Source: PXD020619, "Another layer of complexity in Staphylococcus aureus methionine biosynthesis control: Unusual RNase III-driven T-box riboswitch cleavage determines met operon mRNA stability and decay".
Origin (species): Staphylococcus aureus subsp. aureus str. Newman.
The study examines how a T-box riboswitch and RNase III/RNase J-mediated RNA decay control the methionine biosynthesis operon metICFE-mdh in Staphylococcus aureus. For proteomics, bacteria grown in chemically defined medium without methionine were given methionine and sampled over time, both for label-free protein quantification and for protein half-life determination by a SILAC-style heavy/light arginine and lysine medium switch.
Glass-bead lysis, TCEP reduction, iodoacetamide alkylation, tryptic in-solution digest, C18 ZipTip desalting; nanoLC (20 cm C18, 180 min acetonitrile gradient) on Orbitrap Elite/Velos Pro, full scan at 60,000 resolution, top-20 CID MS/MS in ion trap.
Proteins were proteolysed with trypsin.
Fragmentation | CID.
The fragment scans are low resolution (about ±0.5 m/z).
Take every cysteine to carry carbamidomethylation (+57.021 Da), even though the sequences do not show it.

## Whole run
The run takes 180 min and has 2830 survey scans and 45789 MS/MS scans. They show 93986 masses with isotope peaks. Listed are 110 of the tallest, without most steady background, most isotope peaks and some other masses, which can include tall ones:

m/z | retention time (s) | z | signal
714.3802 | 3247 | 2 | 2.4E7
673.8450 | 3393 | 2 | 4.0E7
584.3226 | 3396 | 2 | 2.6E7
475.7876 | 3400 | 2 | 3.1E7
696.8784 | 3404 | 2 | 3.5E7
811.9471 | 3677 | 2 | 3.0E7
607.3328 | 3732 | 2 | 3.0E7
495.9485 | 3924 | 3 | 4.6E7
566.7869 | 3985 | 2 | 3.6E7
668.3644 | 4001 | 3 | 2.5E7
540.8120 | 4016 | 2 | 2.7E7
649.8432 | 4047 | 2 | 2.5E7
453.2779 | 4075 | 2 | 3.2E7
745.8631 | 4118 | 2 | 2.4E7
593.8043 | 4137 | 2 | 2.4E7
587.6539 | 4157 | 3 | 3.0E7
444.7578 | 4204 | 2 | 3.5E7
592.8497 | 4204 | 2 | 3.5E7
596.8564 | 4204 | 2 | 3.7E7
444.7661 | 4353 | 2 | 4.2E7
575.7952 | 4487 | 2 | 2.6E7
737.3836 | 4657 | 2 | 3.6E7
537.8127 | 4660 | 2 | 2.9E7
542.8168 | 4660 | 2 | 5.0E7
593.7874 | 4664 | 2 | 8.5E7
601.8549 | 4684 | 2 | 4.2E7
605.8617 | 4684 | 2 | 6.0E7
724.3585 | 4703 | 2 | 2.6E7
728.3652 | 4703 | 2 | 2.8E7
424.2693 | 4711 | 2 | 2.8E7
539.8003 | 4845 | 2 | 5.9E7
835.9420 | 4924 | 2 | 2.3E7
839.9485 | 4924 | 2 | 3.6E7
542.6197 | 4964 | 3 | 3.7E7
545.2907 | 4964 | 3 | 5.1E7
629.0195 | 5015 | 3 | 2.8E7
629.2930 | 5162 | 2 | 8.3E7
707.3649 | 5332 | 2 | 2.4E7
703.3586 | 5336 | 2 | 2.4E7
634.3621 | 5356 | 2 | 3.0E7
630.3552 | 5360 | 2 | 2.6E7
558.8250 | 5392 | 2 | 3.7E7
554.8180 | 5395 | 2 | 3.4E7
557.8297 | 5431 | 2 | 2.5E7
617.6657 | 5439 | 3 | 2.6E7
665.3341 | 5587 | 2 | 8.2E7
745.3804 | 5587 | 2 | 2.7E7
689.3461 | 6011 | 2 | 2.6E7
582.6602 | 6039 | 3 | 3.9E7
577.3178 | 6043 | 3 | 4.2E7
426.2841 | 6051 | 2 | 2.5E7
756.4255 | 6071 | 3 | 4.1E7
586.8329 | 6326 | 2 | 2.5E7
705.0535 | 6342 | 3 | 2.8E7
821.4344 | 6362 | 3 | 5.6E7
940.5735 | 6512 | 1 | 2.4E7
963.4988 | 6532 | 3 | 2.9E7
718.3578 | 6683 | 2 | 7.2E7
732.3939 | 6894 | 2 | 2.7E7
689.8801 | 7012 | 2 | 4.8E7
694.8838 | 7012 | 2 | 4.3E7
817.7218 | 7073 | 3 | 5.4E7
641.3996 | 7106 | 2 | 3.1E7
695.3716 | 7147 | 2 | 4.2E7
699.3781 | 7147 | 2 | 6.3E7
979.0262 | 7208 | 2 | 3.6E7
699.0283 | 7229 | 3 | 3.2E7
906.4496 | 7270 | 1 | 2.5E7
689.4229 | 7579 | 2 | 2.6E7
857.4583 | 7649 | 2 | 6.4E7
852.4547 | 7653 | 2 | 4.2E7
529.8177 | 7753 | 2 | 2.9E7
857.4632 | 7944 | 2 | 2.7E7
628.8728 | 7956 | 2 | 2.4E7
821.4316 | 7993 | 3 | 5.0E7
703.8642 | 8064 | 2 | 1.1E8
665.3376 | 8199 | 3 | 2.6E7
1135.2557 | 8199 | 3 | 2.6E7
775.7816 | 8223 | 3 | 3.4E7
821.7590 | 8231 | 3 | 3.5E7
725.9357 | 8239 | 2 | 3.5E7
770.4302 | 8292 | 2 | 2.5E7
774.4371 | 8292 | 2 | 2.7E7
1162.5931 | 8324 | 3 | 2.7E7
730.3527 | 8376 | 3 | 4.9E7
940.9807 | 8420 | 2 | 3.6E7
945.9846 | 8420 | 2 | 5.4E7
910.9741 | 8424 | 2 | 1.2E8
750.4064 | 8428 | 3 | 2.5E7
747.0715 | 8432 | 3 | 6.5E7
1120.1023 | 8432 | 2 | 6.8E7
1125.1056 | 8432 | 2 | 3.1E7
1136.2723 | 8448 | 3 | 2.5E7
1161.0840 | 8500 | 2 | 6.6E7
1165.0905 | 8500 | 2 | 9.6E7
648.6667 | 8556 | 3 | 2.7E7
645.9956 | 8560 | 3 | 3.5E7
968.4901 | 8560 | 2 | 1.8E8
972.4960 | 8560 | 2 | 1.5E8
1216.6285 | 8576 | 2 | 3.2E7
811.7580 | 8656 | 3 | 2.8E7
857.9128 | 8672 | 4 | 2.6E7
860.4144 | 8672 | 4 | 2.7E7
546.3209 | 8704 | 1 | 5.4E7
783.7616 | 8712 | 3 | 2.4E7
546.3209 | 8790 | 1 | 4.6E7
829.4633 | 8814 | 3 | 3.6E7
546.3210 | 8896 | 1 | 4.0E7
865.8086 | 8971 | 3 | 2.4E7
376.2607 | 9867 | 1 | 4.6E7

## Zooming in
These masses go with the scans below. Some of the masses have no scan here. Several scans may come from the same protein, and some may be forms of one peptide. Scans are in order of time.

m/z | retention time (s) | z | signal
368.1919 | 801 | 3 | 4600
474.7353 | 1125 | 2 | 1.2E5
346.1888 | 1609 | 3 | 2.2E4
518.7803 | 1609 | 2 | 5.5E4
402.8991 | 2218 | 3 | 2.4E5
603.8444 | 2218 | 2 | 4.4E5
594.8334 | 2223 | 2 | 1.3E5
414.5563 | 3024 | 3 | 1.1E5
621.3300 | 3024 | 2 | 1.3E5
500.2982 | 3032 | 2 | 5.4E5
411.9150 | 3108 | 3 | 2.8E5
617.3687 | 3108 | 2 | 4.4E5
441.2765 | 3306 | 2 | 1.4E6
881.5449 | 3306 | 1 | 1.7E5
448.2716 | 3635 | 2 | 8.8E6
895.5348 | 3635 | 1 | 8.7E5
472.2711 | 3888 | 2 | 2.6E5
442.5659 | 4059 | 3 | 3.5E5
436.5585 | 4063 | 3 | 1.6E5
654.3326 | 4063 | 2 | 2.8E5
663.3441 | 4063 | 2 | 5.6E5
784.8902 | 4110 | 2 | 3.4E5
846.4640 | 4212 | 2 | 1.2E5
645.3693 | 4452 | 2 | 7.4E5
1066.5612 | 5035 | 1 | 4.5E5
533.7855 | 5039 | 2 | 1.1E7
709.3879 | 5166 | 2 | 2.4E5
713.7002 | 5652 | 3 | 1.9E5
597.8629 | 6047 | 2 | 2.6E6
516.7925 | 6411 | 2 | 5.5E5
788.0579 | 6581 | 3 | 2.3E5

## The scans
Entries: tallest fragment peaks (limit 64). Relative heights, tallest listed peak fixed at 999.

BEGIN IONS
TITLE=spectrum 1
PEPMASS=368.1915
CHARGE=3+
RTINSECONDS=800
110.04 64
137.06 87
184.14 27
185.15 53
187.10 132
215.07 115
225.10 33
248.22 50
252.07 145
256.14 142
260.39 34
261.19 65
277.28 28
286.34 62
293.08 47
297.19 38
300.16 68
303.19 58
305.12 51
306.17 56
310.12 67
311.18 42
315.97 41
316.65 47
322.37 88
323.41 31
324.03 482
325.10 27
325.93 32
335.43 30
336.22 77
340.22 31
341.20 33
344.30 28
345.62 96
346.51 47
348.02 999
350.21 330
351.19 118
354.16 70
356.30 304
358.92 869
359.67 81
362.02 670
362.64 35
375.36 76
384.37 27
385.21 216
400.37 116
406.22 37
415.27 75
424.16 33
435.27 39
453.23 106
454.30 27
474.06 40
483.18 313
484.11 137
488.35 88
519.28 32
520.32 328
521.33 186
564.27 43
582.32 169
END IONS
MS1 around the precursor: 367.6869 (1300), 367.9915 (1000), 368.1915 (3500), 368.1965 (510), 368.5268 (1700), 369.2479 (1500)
Best match: HSEVEK[Label:13C(6)15N(2)]EAR[Label:13C(6)15N(4)]
Reliability: 99%
Also possible: none
From: Global transcriptional regulator CodY (codY, A6QGF5)
Identified fragments: 185.15 y1, 225.10 b2, 256.14 y2, 261.19 y4^2, 354.16 b3, 359.67 b6^2, 385.21 y3, 453.23 b4, 454.30 b4 isotope, 483.18 y8^2, 582.32 b5

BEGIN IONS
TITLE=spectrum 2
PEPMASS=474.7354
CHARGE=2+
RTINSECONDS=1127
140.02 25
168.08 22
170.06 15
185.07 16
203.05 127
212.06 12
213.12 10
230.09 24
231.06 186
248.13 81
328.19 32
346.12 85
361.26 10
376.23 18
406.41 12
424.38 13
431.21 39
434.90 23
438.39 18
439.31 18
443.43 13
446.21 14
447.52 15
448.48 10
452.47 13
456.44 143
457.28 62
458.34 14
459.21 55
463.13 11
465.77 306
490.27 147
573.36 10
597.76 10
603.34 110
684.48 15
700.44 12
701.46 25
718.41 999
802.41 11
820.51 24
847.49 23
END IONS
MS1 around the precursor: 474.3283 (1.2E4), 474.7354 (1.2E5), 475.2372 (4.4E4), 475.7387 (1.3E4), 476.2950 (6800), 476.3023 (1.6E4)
Best match: TEDINQTK
Reliability: 99%
Also possible: none
From: Uncharacterized protein (NCTC10702_01634, A0A380EGC0)
Identified fragments: 203.05 a2, 230.09 y2-H2O, 231.06 b2, 248.13 y2, 328.19 b3-H2O, 346.12 b3, 376.23 y3, 431.21 a4, 459.21 b4, 465.77 prec-H2O^2, 490.27 y4, 603.34 y5, 718.41 y6, 847.49 y7

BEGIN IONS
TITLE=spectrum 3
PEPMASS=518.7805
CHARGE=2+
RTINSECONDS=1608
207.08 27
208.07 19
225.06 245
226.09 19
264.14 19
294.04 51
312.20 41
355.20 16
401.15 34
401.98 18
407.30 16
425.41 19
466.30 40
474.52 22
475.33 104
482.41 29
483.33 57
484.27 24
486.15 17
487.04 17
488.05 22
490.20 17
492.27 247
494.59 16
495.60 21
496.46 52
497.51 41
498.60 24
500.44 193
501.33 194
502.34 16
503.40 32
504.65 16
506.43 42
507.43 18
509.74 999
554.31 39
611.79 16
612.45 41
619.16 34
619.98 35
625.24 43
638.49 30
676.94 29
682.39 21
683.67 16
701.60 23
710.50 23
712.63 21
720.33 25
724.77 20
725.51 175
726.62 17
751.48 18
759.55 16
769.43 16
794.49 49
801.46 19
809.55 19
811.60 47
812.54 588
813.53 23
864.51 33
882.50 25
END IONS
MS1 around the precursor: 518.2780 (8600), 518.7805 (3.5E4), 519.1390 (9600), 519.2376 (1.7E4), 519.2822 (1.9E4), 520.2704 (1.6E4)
Best match: SHSLEQSLK[Label:13C(6)15N(2)]
Reliability: 99%
Also possible: none
From: Antitoxin MazE (mazE, P0C7B4)
Identified fragments: 207.08 b2-H2O, 225.06 b2, 312.20 b3, 475.33 y8^2, 483.33 y4, 484.27 y4 isotope, 509.74 prec-H2O^2, 554.31 b5, 612.45 y5, 682.39 b6, 725.51 y6, 726.62 y6 isotope, 794.49 y7-H2O, 812.54 y7, 813.53 y7 isotope, 864.51 b8-H2O, 882.50 b8

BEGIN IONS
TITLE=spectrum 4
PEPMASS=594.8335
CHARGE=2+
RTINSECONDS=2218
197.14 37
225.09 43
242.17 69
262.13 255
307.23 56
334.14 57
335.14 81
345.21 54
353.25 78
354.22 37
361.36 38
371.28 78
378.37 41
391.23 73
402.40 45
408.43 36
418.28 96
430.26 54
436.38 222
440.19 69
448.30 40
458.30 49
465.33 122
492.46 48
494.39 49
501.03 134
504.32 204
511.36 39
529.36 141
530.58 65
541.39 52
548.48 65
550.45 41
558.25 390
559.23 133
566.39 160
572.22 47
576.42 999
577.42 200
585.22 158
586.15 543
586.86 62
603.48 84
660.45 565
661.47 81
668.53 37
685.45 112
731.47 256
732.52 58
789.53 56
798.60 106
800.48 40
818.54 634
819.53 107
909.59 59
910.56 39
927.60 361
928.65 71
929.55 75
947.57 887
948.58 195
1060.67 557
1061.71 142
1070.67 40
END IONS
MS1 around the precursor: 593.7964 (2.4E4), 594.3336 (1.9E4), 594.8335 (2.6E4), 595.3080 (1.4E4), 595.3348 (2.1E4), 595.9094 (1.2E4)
Best match: KLESAGVIESR
Reliability: 99%
Also possible: none
From: Global transcriptional regulator CodY (codY, A6QGF5)
Identified fragments: 242.17 b2, 262.13 y2, 353.25 b3-H2O, 371.28 b3, 391.23 y3, 430.26 a4, 458.30 b4, 465.33 y9-H2O^2, 504.32 y4, 511.36 b5-H2O, 529.36 b5, 586.15 prec-H2O^2, 603.48 y5, 660.45 y6, 661.47 y6 isotope, 668.53 b7-NH3, 685.45 b7, 731.47 y7, 732.52 y7 isotope, 798.60 b8, 800.48 y8-H2O, 818.54 y8, 819.53 y8 isotope, 909.59 b9-H2O, 927.60 b9, 928.65 b9 isotope, 929.55 y9-H2O, 947.57 y9, 948.58 y9 isotope, 1060.67 y10, 1061.71 y10 isotope

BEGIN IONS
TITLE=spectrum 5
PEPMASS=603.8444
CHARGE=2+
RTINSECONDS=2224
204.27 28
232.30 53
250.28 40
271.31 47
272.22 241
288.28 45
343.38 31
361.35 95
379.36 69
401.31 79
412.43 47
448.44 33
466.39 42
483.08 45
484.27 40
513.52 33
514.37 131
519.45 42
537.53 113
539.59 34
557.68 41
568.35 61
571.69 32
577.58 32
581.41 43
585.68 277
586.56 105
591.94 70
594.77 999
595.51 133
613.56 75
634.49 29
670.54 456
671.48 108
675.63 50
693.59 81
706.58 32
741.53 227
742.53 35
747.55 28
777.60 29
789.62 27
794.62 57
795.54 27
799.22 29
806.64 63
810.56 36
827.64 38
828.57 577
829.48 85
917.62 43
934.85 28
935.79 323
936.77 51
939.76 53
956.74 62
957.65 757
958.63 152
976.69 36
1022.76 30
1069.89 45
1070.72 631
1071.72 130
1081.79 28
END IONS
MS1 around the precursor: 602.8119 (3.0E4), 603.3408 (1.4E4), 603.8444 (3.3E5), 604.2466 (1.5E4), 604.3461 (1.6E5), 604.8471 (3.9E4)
Best match: K[Label:13C(6)15N(2)]LESAGVIESR[Label:13C(6)15N(4)]
Reliability: 99%
Also possible: none
From: Global transcriptional regulator CodY (codY, A6QGF5)
Identified fragments: 232.30 b2-H2O, 250.28 b2, 272.22 y2, 361.35 b3-H2O, 379.36 b3, 401.31 y3, 448.44 b4-H2O, 466.39 b4, 514.37 y4, 519.45 b5-H2O, 537.53 b5, 594.77 prec-H2O^2, 613.56 y5, 670.54 y6, 671.48 y6 isotope, 675.63 b7-H2O, 693.59 b7, 741.53 y7, 742.53 y7 isotope, 789.62 b8-NH3, 806.64 b8, 810.56 y8-H2O, 828.57 y8, 829.48 y8 isotope, 917.62 b9-H2O, 935.79 b9, 936.77 b9 isotope, 957.65 y9, 958.63 y9 isotope, 1022.76 b10, 1070.72 y10, 1071.72 y10 isotope

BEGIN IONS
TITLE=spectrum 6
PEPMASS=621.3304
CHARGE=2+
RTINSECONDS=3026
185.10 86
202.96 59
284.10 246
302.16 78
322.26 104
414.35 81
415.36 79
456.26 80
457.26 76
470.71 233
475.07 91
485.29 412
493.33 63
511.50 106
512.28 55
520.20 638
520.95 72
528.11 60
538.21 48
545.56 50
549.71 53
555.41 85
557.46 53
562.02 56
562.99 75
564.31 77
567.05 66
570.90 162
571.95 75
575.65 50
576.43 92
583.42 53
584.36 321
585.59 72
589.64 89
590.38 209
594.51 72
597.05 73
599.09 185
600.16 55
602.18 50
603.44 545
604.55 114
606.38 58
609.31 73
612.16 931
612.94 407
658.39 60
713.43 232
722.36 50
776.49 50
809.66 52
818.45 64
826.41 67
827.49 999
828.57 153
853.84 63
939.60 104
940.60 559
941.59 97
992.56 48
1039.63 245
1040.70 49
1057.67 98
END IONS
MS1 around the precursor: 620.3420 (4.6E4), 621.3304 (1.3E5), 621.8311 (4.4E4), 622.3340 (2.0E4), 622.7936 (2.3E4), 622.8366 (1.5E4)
Best match: TTVINEVYHR[Label:13C(6)15N(4)]
Reliability: 99%
Also possible: none
From: Thymidylate kinase (tmk, P65248)
Identified fragments: 185.10 y1 or b2-H2O, 302.16 b3, 322.26 y2, 414.35 y6^2, 415.36 b4, 470.71 y7^2, 485.29 y3, 511.50 y8-H2O^2 or b5-H2O, 520.20 y8^2, 570.90 y9^2, 584.36 y4, 612.16 prec-H2O^2, 658.39 b6, 713.43 y5, 827.49 y6, 828.57 y6 isotope, 940.60 y7, 941.59 y7 isotope, 1039.63 y8, 1057.67 b9

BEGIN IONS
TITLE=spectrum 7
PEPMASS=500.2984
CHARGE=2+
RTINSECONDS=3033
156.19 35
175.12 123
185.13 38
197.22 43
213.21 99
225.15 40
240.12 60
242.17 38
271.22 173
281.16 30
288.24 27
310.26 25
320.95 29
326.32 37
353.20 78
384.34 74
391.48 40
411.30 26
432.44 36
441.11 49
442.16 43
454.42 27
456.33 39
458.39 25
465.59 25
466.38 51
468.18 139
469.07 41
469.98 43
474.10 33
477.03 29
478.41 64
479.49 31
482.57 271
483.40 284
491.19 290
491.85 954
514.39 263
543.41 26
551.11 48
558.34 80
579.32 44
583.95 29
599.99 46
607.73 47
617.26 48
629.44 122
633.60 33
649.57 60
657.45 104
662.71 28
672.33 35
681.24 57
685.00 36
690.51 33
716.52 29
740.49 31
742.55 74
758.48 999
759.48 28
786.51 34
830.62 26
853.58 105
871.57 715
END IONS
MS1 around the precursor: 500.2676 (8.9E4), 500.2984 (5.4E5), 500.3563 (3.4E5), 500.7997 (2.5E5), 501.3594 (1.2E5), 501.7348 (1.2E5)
Best match: KITVFTYK
Reliability: 99%
Also possible: none
From: Large ribosomal subunit protein bL21 (rplU, A6QHI9)
Identified fragments: 225.15 b2-NH3, 242.17 b2, 310.26 y2, 326.32 b3-NH3, 411.30 y3, 491.19 prec-H2O^2, 558.34 y4, 657.45 y5, 690.51 b6, 740.49 y6-H2O, 758.48 y6, 759.48 y6 isotope, 853.58 b7, 871.57 y7

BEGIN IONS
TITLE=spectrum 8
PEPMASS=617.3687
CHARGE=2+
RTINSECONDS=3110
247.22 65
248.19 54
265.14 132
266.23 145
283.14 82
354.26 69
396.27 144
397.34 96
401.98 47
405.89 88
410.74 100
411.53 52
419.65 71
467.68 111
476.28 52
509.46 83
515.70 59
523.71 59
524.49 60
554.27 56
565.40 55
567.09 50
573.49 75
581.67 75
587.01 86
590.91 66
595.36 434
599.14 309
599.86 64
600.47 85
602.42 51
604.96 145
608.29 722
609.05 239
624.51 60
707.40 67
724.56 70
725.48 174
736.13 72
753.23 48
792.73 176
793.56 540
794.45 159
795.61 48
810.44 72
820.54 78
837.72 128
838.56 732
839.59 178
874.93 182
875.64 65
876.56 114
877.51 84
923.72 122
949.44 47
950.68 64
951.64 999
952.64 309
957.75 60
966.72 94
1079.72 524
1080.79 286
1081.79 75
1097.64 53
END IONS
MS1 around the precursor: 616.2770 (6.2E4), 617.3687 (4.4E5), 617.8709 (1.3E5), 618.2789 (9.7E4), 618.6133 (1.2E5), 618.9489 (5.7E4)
Best match: TR[Label:13C(6)15N(4)]ELNTLLQK[Label:13C(6)15N(2)]
Reliability: 99%
Also possible: none
From: Global transcriptional regulator CodY (codY, A6QGF5)
Identified fragments: 266.23 y2-NH3, 283.14 y2, 396.27 y3, 397.34 b3, 509.46 y4, 567.09 y9^2, 608.29 prec-H2O^2, 624.51 b5, 724.56 y6, 725.48 b6, 837.72 y7, 838.56 b7, 839.59 b7 isotope, 951.64 b8, 952.64 b8 isotope, 966.72 y8, 1079.72 b9, 1080.79 b9 isotope

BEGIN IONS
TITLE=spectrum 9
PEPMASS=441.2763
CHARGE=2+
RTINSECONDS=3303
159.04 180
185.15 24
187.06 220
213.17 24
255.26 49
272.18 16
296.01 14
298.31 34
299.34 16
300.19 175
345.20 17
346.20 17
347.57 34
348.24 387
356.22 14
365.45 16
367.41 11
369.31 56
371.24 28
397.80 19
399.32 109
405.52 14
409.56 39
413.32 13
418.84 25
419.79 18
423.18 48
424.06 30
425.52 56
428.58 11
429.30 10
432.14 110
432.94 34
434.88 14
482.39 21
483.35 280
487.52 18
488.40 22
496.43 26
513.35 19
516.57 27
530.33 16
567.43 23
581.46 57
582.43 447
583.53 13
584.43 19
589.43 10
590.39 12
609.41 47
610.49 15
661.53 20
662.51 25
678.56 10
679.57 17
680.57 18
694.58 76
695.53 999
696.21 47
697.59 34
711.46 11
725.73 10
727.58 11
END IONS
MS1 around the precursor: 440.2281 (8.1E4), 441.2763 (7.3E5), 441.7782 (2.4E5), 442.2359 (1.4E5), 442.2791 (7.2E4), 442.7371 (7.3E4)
Best match: SVIVNALR[Label:13C(6)15N(4)]
Reliability: 99%
Also possible: none
From: Global transcriptional regulator CodY (codY, A6QGF5)
Identified fragments: 159.04 a2, 185.15 y1, 187.06 b2, 298.31 y2, 300.19 b3, 348.24 y6^2, 369.31 y3, 399.32 b4, 432.14 prec-H2O^2, 483.35 y4, 496.43 b5-NH3, 567.43 b6-NH3, 582.43 y5, 583.53 y5 isotope, 695.53 y6, 697.59 b7

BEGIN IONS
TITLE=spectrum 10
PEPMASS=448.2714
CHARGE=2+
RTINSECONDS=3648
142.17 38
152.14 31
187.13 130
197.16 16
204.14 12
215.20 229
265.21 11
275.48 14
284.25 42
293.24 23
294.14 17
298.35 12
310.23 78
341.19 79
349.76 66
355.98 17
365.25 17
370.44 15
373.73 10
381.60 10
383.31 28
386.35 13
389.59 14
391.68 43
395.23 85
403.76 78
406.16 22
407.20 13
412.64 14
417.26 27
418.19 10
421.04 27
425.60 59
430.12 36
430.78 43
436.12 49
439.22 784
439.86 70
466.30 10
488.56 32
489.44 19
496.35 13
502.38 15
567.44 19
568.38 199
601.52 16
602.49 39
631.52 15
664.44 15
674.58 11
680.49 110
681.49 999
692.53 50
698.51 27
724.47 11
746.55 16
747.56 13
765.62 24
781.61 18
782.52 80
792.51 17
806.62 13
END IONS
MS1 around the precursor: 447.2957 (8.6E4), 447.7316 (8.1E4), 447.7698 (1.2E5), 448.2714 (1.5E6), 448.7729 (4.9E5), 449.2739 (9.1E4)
Best match: LTIDK[Label:13C(6)15N(2)]INA
Reliability: 99%
Also possible: none
From: Large ribosomal subunit protein bL21 (rplU, A6QHI9)
Identified fragments: 187.13 y2-NH3 or a2, 215.20 b2, 310.23 b3-H2O, 439.22 prec-H2O^2, 568.38 y5, 681.49 y6, 692.53 b6, 782.52 y7

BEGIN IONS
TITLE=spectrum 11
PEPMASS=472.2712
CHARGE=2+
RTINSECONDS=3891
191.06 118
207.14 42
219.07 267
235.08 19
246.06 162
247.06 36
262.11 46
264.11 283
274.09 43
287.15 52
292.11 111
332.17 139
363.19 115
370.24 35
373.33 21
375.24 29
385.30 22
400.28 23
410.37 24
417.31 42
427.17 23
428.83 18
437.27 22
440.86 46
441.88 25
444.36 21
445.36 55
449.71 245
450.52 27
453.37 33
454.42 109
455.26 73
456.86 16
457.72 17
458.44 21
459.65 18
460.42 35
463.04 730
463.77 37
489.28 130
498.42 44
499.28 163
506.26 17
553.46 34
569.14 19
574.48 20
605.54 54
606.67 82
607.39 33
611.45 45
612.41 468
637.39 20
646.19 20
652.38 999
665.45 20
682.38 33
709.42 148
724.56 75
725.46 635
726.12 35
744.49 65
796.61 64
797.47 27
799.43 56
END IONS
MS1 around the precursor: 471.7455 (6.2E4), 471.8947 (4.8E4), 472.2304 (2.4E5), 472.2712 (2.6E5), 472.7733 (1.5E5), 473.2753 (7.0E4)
Best match: FAIIETGGK[Label:13C(6)15N(2)]
Reliability: 98%
Also possible: none
From: Large ribosomal subunit protein bL21 (rplU, A6QHI9)
Identified fragments: 191.06 a2, 219.07 b2, 332.17 b3, 363.19 y7^2, 370.24 y4, 417.31 a4, 445.36 b4, 463.04 prec-H2O^2, 499.28 y5, 612.41 y6, 725.46 y7

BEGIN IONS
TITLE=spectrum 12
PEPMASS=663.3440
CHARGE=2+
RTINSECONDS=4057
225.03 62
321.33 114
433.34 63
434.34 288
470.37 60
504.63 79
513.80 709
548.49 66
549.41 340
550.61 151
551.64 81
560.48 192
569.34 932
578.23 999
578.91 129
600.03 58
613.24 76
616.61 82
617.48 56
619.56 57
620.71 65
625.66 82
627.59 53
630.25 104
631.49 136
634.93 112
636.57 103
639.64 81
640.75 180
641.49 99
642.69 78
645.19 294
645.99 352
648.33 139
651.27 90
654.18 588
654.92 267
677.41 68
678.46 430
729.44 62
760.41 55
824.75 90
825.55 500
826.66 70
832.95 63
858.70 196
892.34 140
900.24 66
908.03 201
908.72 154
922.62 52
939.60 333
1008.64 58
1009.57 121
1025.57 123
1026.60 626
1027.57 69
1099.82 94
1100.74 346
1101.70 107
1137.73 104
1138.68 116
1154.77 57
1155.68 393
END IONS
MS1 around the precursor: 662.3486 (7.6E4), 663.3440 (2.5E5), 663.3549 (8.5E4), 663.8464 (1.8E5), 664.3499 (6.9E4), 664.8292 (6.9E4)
Best match: GIESNFEDLK[Label:13C(6)15N(2)]R[Label:13C(6)15N(4)]
Reliability: 99%
Also possible: none
From: Cytidylate kinase (cmk, A6QH26)
Identified fragments: 321.33 y2, 434.34 y3, 470.37 y7^2, 513.80 y8^2, 549.41 y4, 550.61 y4 isotope, 578.23 y9^2, 634.93 y10^2, 648.33 b6, 654.18 prec-H2O^2, 678.46 y5, 760.41 b7-NH3, 825.55 y6, 826.66 y6 isotope, 892.34 b8, 922.62 y7-NH3, 939.60 y7, 1008.64 y8-H2O, 1009.57 y8-NH3, 1026.60 y8, 1027.57 y8 isotope, 1138.68 y9-NH3, 1155.68 y9

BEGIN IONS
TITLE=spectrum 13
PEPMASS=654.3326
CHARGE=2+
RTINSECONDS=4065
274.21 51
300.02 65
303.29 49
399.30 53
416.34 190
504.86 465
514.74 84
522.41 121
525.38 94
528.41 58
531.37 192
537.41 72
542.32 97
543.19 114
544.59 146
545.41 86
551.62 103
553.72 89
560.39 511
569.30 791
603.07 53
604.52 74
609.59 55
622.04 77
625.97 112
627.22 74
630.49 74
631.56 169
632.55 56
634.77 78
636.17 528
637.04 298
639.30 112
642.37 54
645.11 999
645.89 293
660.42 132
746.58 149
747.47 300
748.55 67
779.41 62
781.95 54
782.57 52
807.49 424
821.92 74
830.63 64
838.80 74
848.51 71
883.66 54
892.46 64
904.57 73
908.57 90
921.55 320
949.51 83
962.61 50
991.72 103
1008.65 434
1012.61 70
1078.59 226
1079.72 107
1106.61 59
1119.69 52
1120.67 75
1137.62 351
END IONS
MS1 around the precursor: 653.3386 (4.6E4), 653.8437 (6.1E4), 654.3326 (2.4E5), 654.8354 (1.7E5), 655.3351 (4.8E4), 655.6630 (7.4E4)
Compared with scan 12, the neutral mass is about 18.02 Da lighter. Recurring here: that scan's b8. Shifted by that mass: that scan's y2 to 303.29, y3 to 416.34, y4 to 531.37, y5 to 660.42, y6 to 807.49.
Best match: GIESNFEDLKR
Reliability: 99%
Also possible: none
From: Cytidylate kinase (cmk, A6QH26)
Identified fragments: 303.29 y2, 399.30 y3-NH3, 416.34 y3, 504.86 y8^2, 531.37 y4, 569.30 y9^2, 625.97 y10^2, 642.37 y5-H2O, 645.11 prec-H2O^2, 660.42 y5, 807.49 y6, 892.46 b8, 904.57 y7-NH3, 921.55 y7, 1008.65 y8, 1119.69 y9-H2O, 1120.67 y9-NH3, 1137.62 y9

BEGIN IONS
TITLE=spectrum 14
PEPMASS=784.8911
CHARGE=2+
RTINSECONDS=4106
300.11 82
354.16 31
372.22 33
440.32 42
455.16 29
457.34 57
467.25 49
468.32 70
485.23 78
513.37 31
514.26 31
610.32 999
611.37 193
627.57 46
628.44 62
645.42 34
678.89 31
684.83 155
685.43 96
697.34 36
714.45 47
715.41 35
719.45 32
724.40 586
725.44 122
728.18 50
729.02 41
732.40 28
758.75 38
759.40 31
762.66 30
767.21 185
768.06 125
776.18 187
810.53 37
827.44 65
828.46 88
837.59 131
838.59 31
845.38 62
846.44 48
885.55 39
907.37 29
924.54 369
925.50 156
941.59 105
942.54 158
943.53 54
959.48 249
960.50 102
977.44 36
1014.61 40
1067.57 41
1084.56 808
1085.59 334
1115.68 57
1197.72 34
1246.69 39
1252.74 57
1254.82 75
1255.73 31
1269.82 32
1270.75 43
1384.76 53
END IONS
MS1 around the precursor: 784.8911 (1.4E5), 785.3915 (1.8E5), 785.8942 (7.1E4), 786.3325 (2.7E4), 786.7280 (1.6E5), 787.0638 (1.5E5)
Best match: LSNGICSLNPNVDR[Label:13C(6)15N(4)]
Reliability: 99%
Also possible: none
From: Ribonuclease R (rnr, A0A0H3KBL1)
Identified fragments: 300.11 y2, 354.16 b4-H2O, 372.22 b4, 457.34 a5, 467.25 b5-H2O, 468.32 b5-NH3, 485.23 b5, 513.37 y4, 610.32 y5, 611.37 y5 isotope, 645.42 b6, 684.83 y12^2, 714.45 b7-H2O, 724.40 y6, 725.44 y6 isotope, 732.40 b7, 776.18 prec-H2O^2, 827.44 b8-H2O, 828.46 b8-NH3, 837.59 y7, 838.59 y7 isotope, 845.38 b8, 924.54 y8, 925.50 y8 isotope, 941.59 b9-H2O, 942.54 b9-NH3, 943.53 b9-NH3 isotope, 959.48 b9, 960.50 b9 isotope, 1067.57 y9-NH3, 1084.56 y9, 1085.59 y9 isotope, 1197.72 y10, 1252.74 b12-NH3, 1384.76 b13

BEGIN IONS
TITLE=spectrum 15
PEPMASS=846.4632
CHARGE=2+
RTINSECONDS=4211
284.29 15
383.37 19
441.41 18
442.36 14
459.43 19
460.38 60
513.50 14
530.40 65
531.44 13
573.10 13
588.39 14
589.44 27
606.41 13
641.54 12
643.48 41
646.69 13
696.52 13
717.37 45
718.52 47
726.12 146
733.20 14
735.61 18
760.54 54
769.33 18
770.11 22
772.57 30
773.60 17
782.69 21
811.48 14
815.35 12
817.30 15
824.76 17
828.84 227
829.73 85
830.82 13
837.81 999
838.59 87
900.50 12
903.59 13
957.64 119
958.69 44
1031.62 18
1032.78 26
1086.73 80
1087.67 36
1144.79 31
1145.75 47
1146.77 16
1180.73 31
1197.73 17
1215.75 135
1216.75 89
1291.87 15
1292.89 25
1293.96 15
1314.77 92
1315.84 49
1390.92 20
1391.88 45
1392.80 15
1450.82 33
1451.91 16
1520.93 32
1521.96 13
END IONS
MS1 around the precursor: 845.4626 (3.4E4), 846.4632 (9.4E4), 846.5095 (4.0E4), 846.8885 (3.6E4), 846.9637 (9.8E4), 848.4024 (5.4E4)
Best match: QIK[Label:13C(6)15N(2)]VEEGQEIFVEK[Label:13C(6)15N(2)]
Reliability: 99%
Also possible: none
From: Large ribosomal subunit protein bL21 (rplU, A6QHI9)
Identified fragments: 284.29 y2, 383.37 y3, 460.38 b4-NH3, 530.40 y4, 531.44 y4 isotope, 589.44 b5-NH3, 643.48 y5, 718.52 b6-NH3, 726.12 y12^2, 772.57 y6, 773.60 y6 isotope, 782.69 y13^2, 837.81 prec-H2O^2, 957.64 y8, 958.69 y8 isotope, 1086.73 y9, 1087.67 y9 isotope, 1144.79 b10-H2O, 1145.75 b10-NH3, 1146.77 b10-NH3 isotope, 1215.75 y10, 1216.75 y10 isotope, 1292.89 b11-NH3, 1293.96 b11-NH3 isotope, 1314.77 y11, 1315.84 y11 isotope, 1390.92 b12-H2O, 1391.88 b12-NH3, 1392.80 b12-NH3 isotope, 1450.82 y12, 1451.91 y12 isotope, 1520.93 b13-NH3, 1521.96 b13-NH3 isotope

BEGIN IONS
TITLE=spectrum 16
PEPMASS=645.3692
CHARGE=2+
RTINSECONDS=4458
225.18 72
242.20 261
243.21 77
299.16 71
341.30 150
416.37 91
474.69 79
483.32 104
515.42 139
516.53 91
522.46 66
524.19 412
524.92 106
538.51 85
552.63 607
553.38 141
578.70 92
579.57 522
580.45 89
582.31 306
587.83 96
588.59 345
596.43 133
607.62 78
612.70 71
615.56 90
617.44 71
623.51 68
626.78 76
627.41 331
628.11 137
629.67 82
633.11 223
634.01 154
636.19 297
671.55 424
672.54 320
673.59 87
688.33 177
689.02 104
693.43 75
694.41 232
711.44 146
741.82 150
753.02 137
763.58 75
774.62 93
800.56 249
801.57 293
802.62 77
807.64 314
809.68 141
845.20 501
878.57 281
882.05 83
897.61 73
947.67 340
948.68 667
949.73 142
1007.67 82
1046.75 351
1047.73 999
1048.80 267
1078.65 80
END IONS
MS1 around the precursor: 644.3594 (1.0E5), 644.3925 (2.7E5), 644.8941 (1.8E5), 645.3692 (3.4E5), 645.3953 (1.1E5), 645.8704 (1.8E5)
Best match: AINIALDGPAAAGK[Label:13C(6)15N(2)]
Reliability: 99%
Also possible: none
From: Cytidylate kinase (cmk, A6QH26)
Identified fragments: 299.16 b3, 483.32 b5, 522.46 y6, 579.57 y7, 580.45 y7 isotope, 596.43 b6, 693.43 b7-H2O, 694.41 y8, 711.44 b7, 807.64 y9, 878.57 y10, 1007.67 b11, 1078.65 b12

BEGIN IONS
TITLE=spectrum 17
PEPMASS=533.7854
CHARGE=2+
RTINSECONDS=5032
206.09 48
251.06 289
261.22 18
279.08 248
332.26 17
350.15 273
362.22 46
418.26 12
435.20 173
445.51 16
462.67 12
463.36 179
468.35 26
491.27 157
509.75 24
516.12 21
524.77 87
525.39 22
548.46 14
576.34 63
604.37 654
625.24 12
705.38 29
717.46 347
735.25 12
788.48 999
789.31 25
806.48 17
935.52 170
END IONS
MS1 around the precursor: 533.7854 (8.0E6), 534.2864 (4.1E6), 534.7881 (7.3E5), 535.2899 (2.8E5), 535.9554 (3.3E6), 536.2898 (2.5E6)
Best match: MFAIIETGGK
Reliability: 99%
Also possible: none
From: Large ribosomal subunit protein bL21 (rplU, A6QHI9)
Identified fragments: 251.06 a2, 279.08 b2, 350.15 b3, 362.22 y4, 435.20 a4, 463.36 b4, 468.35 y9^2, 491.27 y5, 524.77 prec-H2O^2, 576.34 b5, 604.37 y6, 705.38 b6, 717.46 y7, 788.48 y8, 789.31 y8 isotope, 806.48 b7, 935.52 y9

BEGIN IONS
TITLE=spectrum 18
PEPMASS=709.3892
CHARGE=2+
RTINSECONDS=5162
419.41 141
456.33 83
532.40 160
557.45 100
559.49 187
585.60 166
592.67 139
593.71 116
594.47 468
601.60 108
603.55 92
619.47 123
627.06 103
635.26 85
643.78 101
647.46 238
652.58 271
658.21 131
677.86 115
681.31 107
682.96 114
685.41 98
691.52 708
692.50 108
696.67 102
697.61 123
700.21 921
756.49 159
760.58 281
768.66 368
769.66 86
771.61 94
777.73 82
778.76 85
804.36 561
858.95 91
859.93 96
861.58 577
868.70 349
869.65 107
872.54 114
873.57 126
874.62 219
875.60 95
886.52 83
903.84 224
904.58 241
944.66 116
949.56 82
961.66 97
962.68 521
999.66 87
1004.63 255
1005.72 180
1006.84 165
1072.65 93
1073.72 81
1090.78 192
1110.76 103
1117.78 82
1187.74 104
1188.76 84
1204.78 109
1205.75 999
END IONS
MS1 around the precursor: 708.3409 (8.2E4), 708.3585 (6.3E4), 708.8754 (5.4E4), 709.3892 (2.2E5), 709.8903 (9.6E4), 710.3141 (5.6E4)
Best match: LVDQTTLDLTYK[Label:13C(6)15N(2)]
Reliability: 99%
Also possible: none
From: Cytidylate kinase (cmk, A6QH26)
Identified fragments: 419.41 y3, 456.33 b4, 532.40 y4, 557.45 b5, 594.47 y10-H2O^2, 603.55 y10^2, 647.46 y5, 700.21 prec-H2O^2, 760.58 y6, 771.61 b7, 861.58 y7, 886.52 b8, 944.66 y8-H2O, 962.68 y8, 999.66 b9, 1090.78 y9, 1187.74 y10-H2O, 1205.75 y10

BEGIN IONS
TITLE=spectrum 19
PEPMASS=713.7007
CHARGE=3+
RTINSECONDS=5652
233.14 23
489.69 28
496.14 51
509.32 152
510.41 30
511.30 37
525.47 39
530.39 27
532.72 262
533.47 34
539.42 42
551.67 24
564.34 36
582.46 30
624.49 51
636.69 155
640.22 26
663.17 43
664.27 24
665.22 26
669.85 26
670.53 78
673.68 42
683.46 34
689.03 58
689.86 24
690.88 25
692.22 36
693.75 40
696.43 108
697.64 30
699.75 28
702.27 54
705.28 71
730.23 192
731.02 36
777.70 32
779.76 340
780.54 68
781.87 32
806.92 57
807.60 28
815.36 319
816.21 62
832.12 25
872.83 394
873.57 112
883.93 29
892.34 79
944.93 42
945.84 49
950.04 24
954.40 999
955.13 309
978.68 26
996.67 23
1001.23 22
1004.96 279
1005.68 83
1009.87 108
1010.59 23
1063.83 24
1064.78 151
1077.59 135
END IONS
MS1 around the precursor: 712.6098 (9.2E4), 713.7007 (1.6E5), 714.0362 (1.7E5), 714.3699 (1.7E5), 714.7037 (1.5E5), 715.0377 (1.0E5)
Best match: MTYDAVNQIITEK[Label:13C(6)15N(2)]DPNIR[Label:13C(6)15N(4)]
Reliability: 99%
Also possible: none
From: Ribonuclease R (rnr, A0A0H3KBL1)
Identified fragments: 233.14 b2, 509.32 y4, 510.41 y4 isotope, 511.30 b4, 636.69 y16^3, 730.23 y12^2, 779.76 y13^2, 815.36 y14^2, 872.83 y15^2, 954.40 y16^2, 1004.96 y17^2

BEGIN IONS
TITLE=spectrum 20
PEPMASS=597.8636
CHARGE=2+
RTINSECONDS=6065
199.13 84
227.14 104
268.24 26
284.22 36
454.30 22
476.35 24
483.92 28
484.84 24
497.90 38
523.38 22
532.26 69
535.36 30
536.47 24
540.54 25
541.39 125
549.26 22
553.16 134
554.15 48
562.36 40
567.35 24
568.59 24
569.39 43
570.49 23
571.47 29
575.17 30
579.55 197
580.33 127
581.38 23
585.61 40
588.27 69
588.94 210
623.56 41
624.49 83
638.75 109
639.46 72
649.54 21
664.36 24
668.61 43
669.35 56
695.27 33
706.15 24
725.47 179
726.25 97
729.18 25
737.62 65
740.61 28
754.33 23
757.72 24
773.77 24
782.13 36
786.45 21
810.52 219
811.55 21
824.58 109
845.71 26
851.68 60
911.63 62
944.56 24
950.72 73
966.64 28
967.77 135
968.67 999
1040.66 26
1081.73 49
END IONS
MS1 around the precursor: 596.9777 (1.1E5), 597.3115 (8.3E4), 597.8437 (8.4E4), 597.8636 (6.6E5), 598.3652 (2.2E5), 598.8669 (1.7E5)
Best match: ILGSSLNELLK[Label:13C(6)15N(2)]
Reliability: 99%
Also possible: none
From: Global transcriptional regulator CodY (codY, A6QGF5)
Identified fragments: 199.13 a2, 227.14 b2, 268.24 y2, 284.22 b3, 541.39 y10^2, 571.47 b6, 588.94 prec-H2O^2, 624.49 y5, 737.62 y6, 824.58 y7, 911.63 y8, 950.72 y9-H2O, 968.67 y9, 1040.66 b10, 1081.73 y10

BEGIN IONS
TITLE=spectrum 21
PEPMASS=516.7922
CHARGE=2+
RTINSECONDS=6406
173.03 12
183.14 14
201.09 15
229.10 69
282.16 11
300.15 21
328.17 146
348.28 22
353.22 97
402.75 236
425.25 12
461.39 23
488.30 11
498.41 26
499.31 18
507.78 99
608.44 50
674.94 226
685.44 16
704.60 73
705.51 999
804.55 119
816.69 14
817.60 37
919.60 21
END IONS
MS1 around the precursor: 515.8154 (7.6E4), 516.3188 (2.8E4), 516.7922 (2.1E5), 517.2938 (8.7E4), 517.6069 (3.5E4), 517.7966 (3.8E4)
Best match: LDVPFIYR[Label:13C(6)15N(4)]
Reliability: 99%
Also possible: none
From: Ribonuclease R (rnr, A0A0H3KBL1)
Identified fragments: 229.10 b2, 300.15 a3, 328.17 b3, 348.28 y2, 353.22 y5^2, 402.75 y6^2, 425.25 b4, 461.39 y3, 507.78 prec-H2O^2, 608.44 y4, 685.44 b6, 705.51 y5, 804.55 y6, 919.60 y7

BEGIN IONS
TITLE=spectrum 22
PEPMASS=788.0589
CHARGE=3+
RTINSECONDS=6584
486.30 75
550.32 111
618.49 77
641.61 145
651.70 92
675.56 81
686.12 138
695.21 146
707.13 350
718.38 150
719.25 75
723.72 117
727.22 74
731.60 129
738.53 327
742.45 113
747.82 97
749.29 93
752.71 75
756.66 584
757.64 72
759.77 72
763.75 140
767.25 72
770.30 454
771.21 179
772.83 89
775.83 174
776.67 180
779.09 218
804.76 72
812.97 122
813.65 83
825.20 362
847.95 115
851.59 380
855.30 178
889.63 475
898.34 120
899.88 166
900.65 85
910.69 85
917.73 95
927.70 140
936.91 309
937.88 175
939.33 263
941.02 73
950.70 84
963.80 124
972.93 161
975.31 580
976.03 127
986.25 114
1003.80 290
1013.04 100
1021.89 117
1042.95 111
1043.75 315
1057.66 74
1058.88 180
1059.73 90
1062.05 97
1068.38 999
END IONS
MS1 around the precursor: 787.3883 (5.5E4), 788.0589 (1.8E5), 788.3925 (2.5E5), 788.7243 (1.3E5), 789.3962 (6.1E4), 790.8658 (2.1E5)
Best match: VQEEVEGRPEQMVISTMMLR
Reliability: 99%
Also possible: none
From: Ribonuclease R (rnr, A0A0H3KBL1)
Identified fragments: 486.30 b4, 550.32 y4, 641.61 b11^2, 707.13 b12^2, 718.38 y12^2, 738.53 y6, 756.66 b13^2, 812.97 b14^2, 825.20 y14^2, 851.59 y7, 889.63 y15^2, 927.70 b8, 939.33 y16^2, 950.70 y8, 1003.80 y17^2, 1068.38 y18^2

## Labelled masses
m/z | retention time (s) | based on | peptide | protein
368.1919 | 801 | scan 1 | HSEVEK[Label:13C(6)15N(2)]EAR[Label:13C(6)15N(4)] | codY
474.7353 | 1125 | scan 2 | TEDINQTK | Uncharacterized protein (A0A380EGC0)
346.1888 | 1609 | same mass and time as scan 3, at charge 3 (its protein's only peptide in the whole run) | SHSLEQSLK[Label:13C(6)15N(2)] | mazE (rests on one peptide)
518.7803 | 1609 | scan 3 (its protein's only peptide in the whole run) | SHSLEQSLK[Label:13C(6)15N(2)] | mazE (rests on one peptide)
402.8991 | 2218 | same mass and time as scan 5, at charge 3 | K[Label:13C(6)15N(2)]LESAGVIESR[Label:13C(6)15N(4)] | codY
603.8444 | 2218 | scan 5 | K[Label:13C(6)15N(2)]LESAGVIESR[Label:13C(6)15N(4)] | codY
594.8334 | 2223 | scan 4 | KLESAGVIESR | codY
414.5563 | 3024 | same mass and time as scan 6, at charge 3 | TTVINEVYHR[Label:13C(6)15N(4)] | tmk
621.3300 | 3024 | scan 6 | TTVINEVYHR[Label:13C(6)15N(4)] | tmk
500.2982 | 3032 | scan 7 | KITVFTYK | rplU
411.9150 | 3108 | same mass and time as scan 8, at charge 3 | TR[Label:13C(6)15N(4)]ELNTLLQK[Label:13C(6)15N(2)] | codY
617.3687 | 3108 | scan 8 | TR[Label:13C(6)15N(4)]ELNTLLQK[Label:13C(6)15N(2)] | codY
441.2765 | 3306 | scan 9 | SVIVNALR[Label:13C(6)15N(4)] | codY
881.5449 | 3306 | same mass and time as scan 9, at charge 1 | SVIVNALR[Label:13C(6)15N(4)] | codY
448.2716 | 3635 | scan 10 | LTIDK[Label:13C(6)15N(2)]INA | rplU
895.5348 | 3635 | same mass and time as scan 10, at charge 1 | LTIDK[Label:13C(6)15N(2)]INA | rplU
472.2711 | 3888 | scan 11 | FAIIETGGK[Label:13C(6)15N(2)] | rplU
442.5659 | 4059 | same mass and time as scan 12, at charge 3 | GIESNFEDLK[Label:13C(6)15N(2)]R[Label:13C(6)15N(4)] | cmk
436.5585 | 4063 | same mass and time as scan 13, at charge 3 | GIESNFEDLKR | cmk
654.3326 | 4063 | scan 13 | GIESNFEDLKR | cmk
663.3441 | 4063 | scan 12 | GIESNFEDLK[Label:13C(6)15N(2)]R[Label:13C(6)15N(4)] | cmk
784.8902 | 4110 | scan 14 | LSNGICSLNPNVDR[Label:13C(6)15N(4)] | rnr
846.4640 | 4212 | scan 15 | QIK[Label:13C(6)15N(2)]VEEGQEIFVEK[Label:13C(6)15N(2)] | rplU
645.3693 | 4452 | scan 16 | AINIALDGPAAAGK[Label:13C(6)15N(2)] | cmk
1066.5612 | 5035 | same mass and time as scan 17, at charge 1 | MFAIIETGGK | rplU
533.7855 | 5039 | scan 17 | MFAIIETGGK | rplU
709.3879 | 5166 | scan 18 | LVDQTTLDLTYK[Label:13C(6)15N(2)] | cmk
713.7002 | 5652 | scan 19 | MTYDAVNQIITEK[Label:13C(6)15N(2)]DPNIR[Label:13C(6)15N(4)] | rnr
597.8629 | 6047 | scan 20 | ILGSSLNELLK[Label:13C(6)15N(2)] | codY
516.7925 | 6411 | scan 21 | LDVPFIYR[Label:13C(6)15N(4)] | rnr
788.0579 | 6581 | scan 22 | VQEEVEGRPEQMVISTMMLR | rnr

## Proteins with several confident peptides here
- Scans 1, 4, 5, 8, 9 and 20: 5 peptides of Global transcriptional regulator CodY (codY, A6QGF5). These scans cover residues 7-16, 48-58, 159-167 and 215-233 of its 257 residues.
- Scans 7, 10, 11, 15 and 17: 5 peptides of Large ribosomal subunit protein bL21 (rplU, A6QHI9). These scans cover residues 1-24, 70-77 and 95-102 of its 102 residues.
- Scans 12, 13, 16 and 18: 3 peptides of Cytidylate kinase (cmk, A6QH26). These scans cover residues 3-16, 57-68 and 161-171 of its 219 residues.
- Scans 14, 19, 21 and 22: 4 peptides of Ribonuclease R (rnr, A0A0H3KBL1). These scans cover residues 328-341, 372-389, 469-476 and 515-534 of its 790 residues.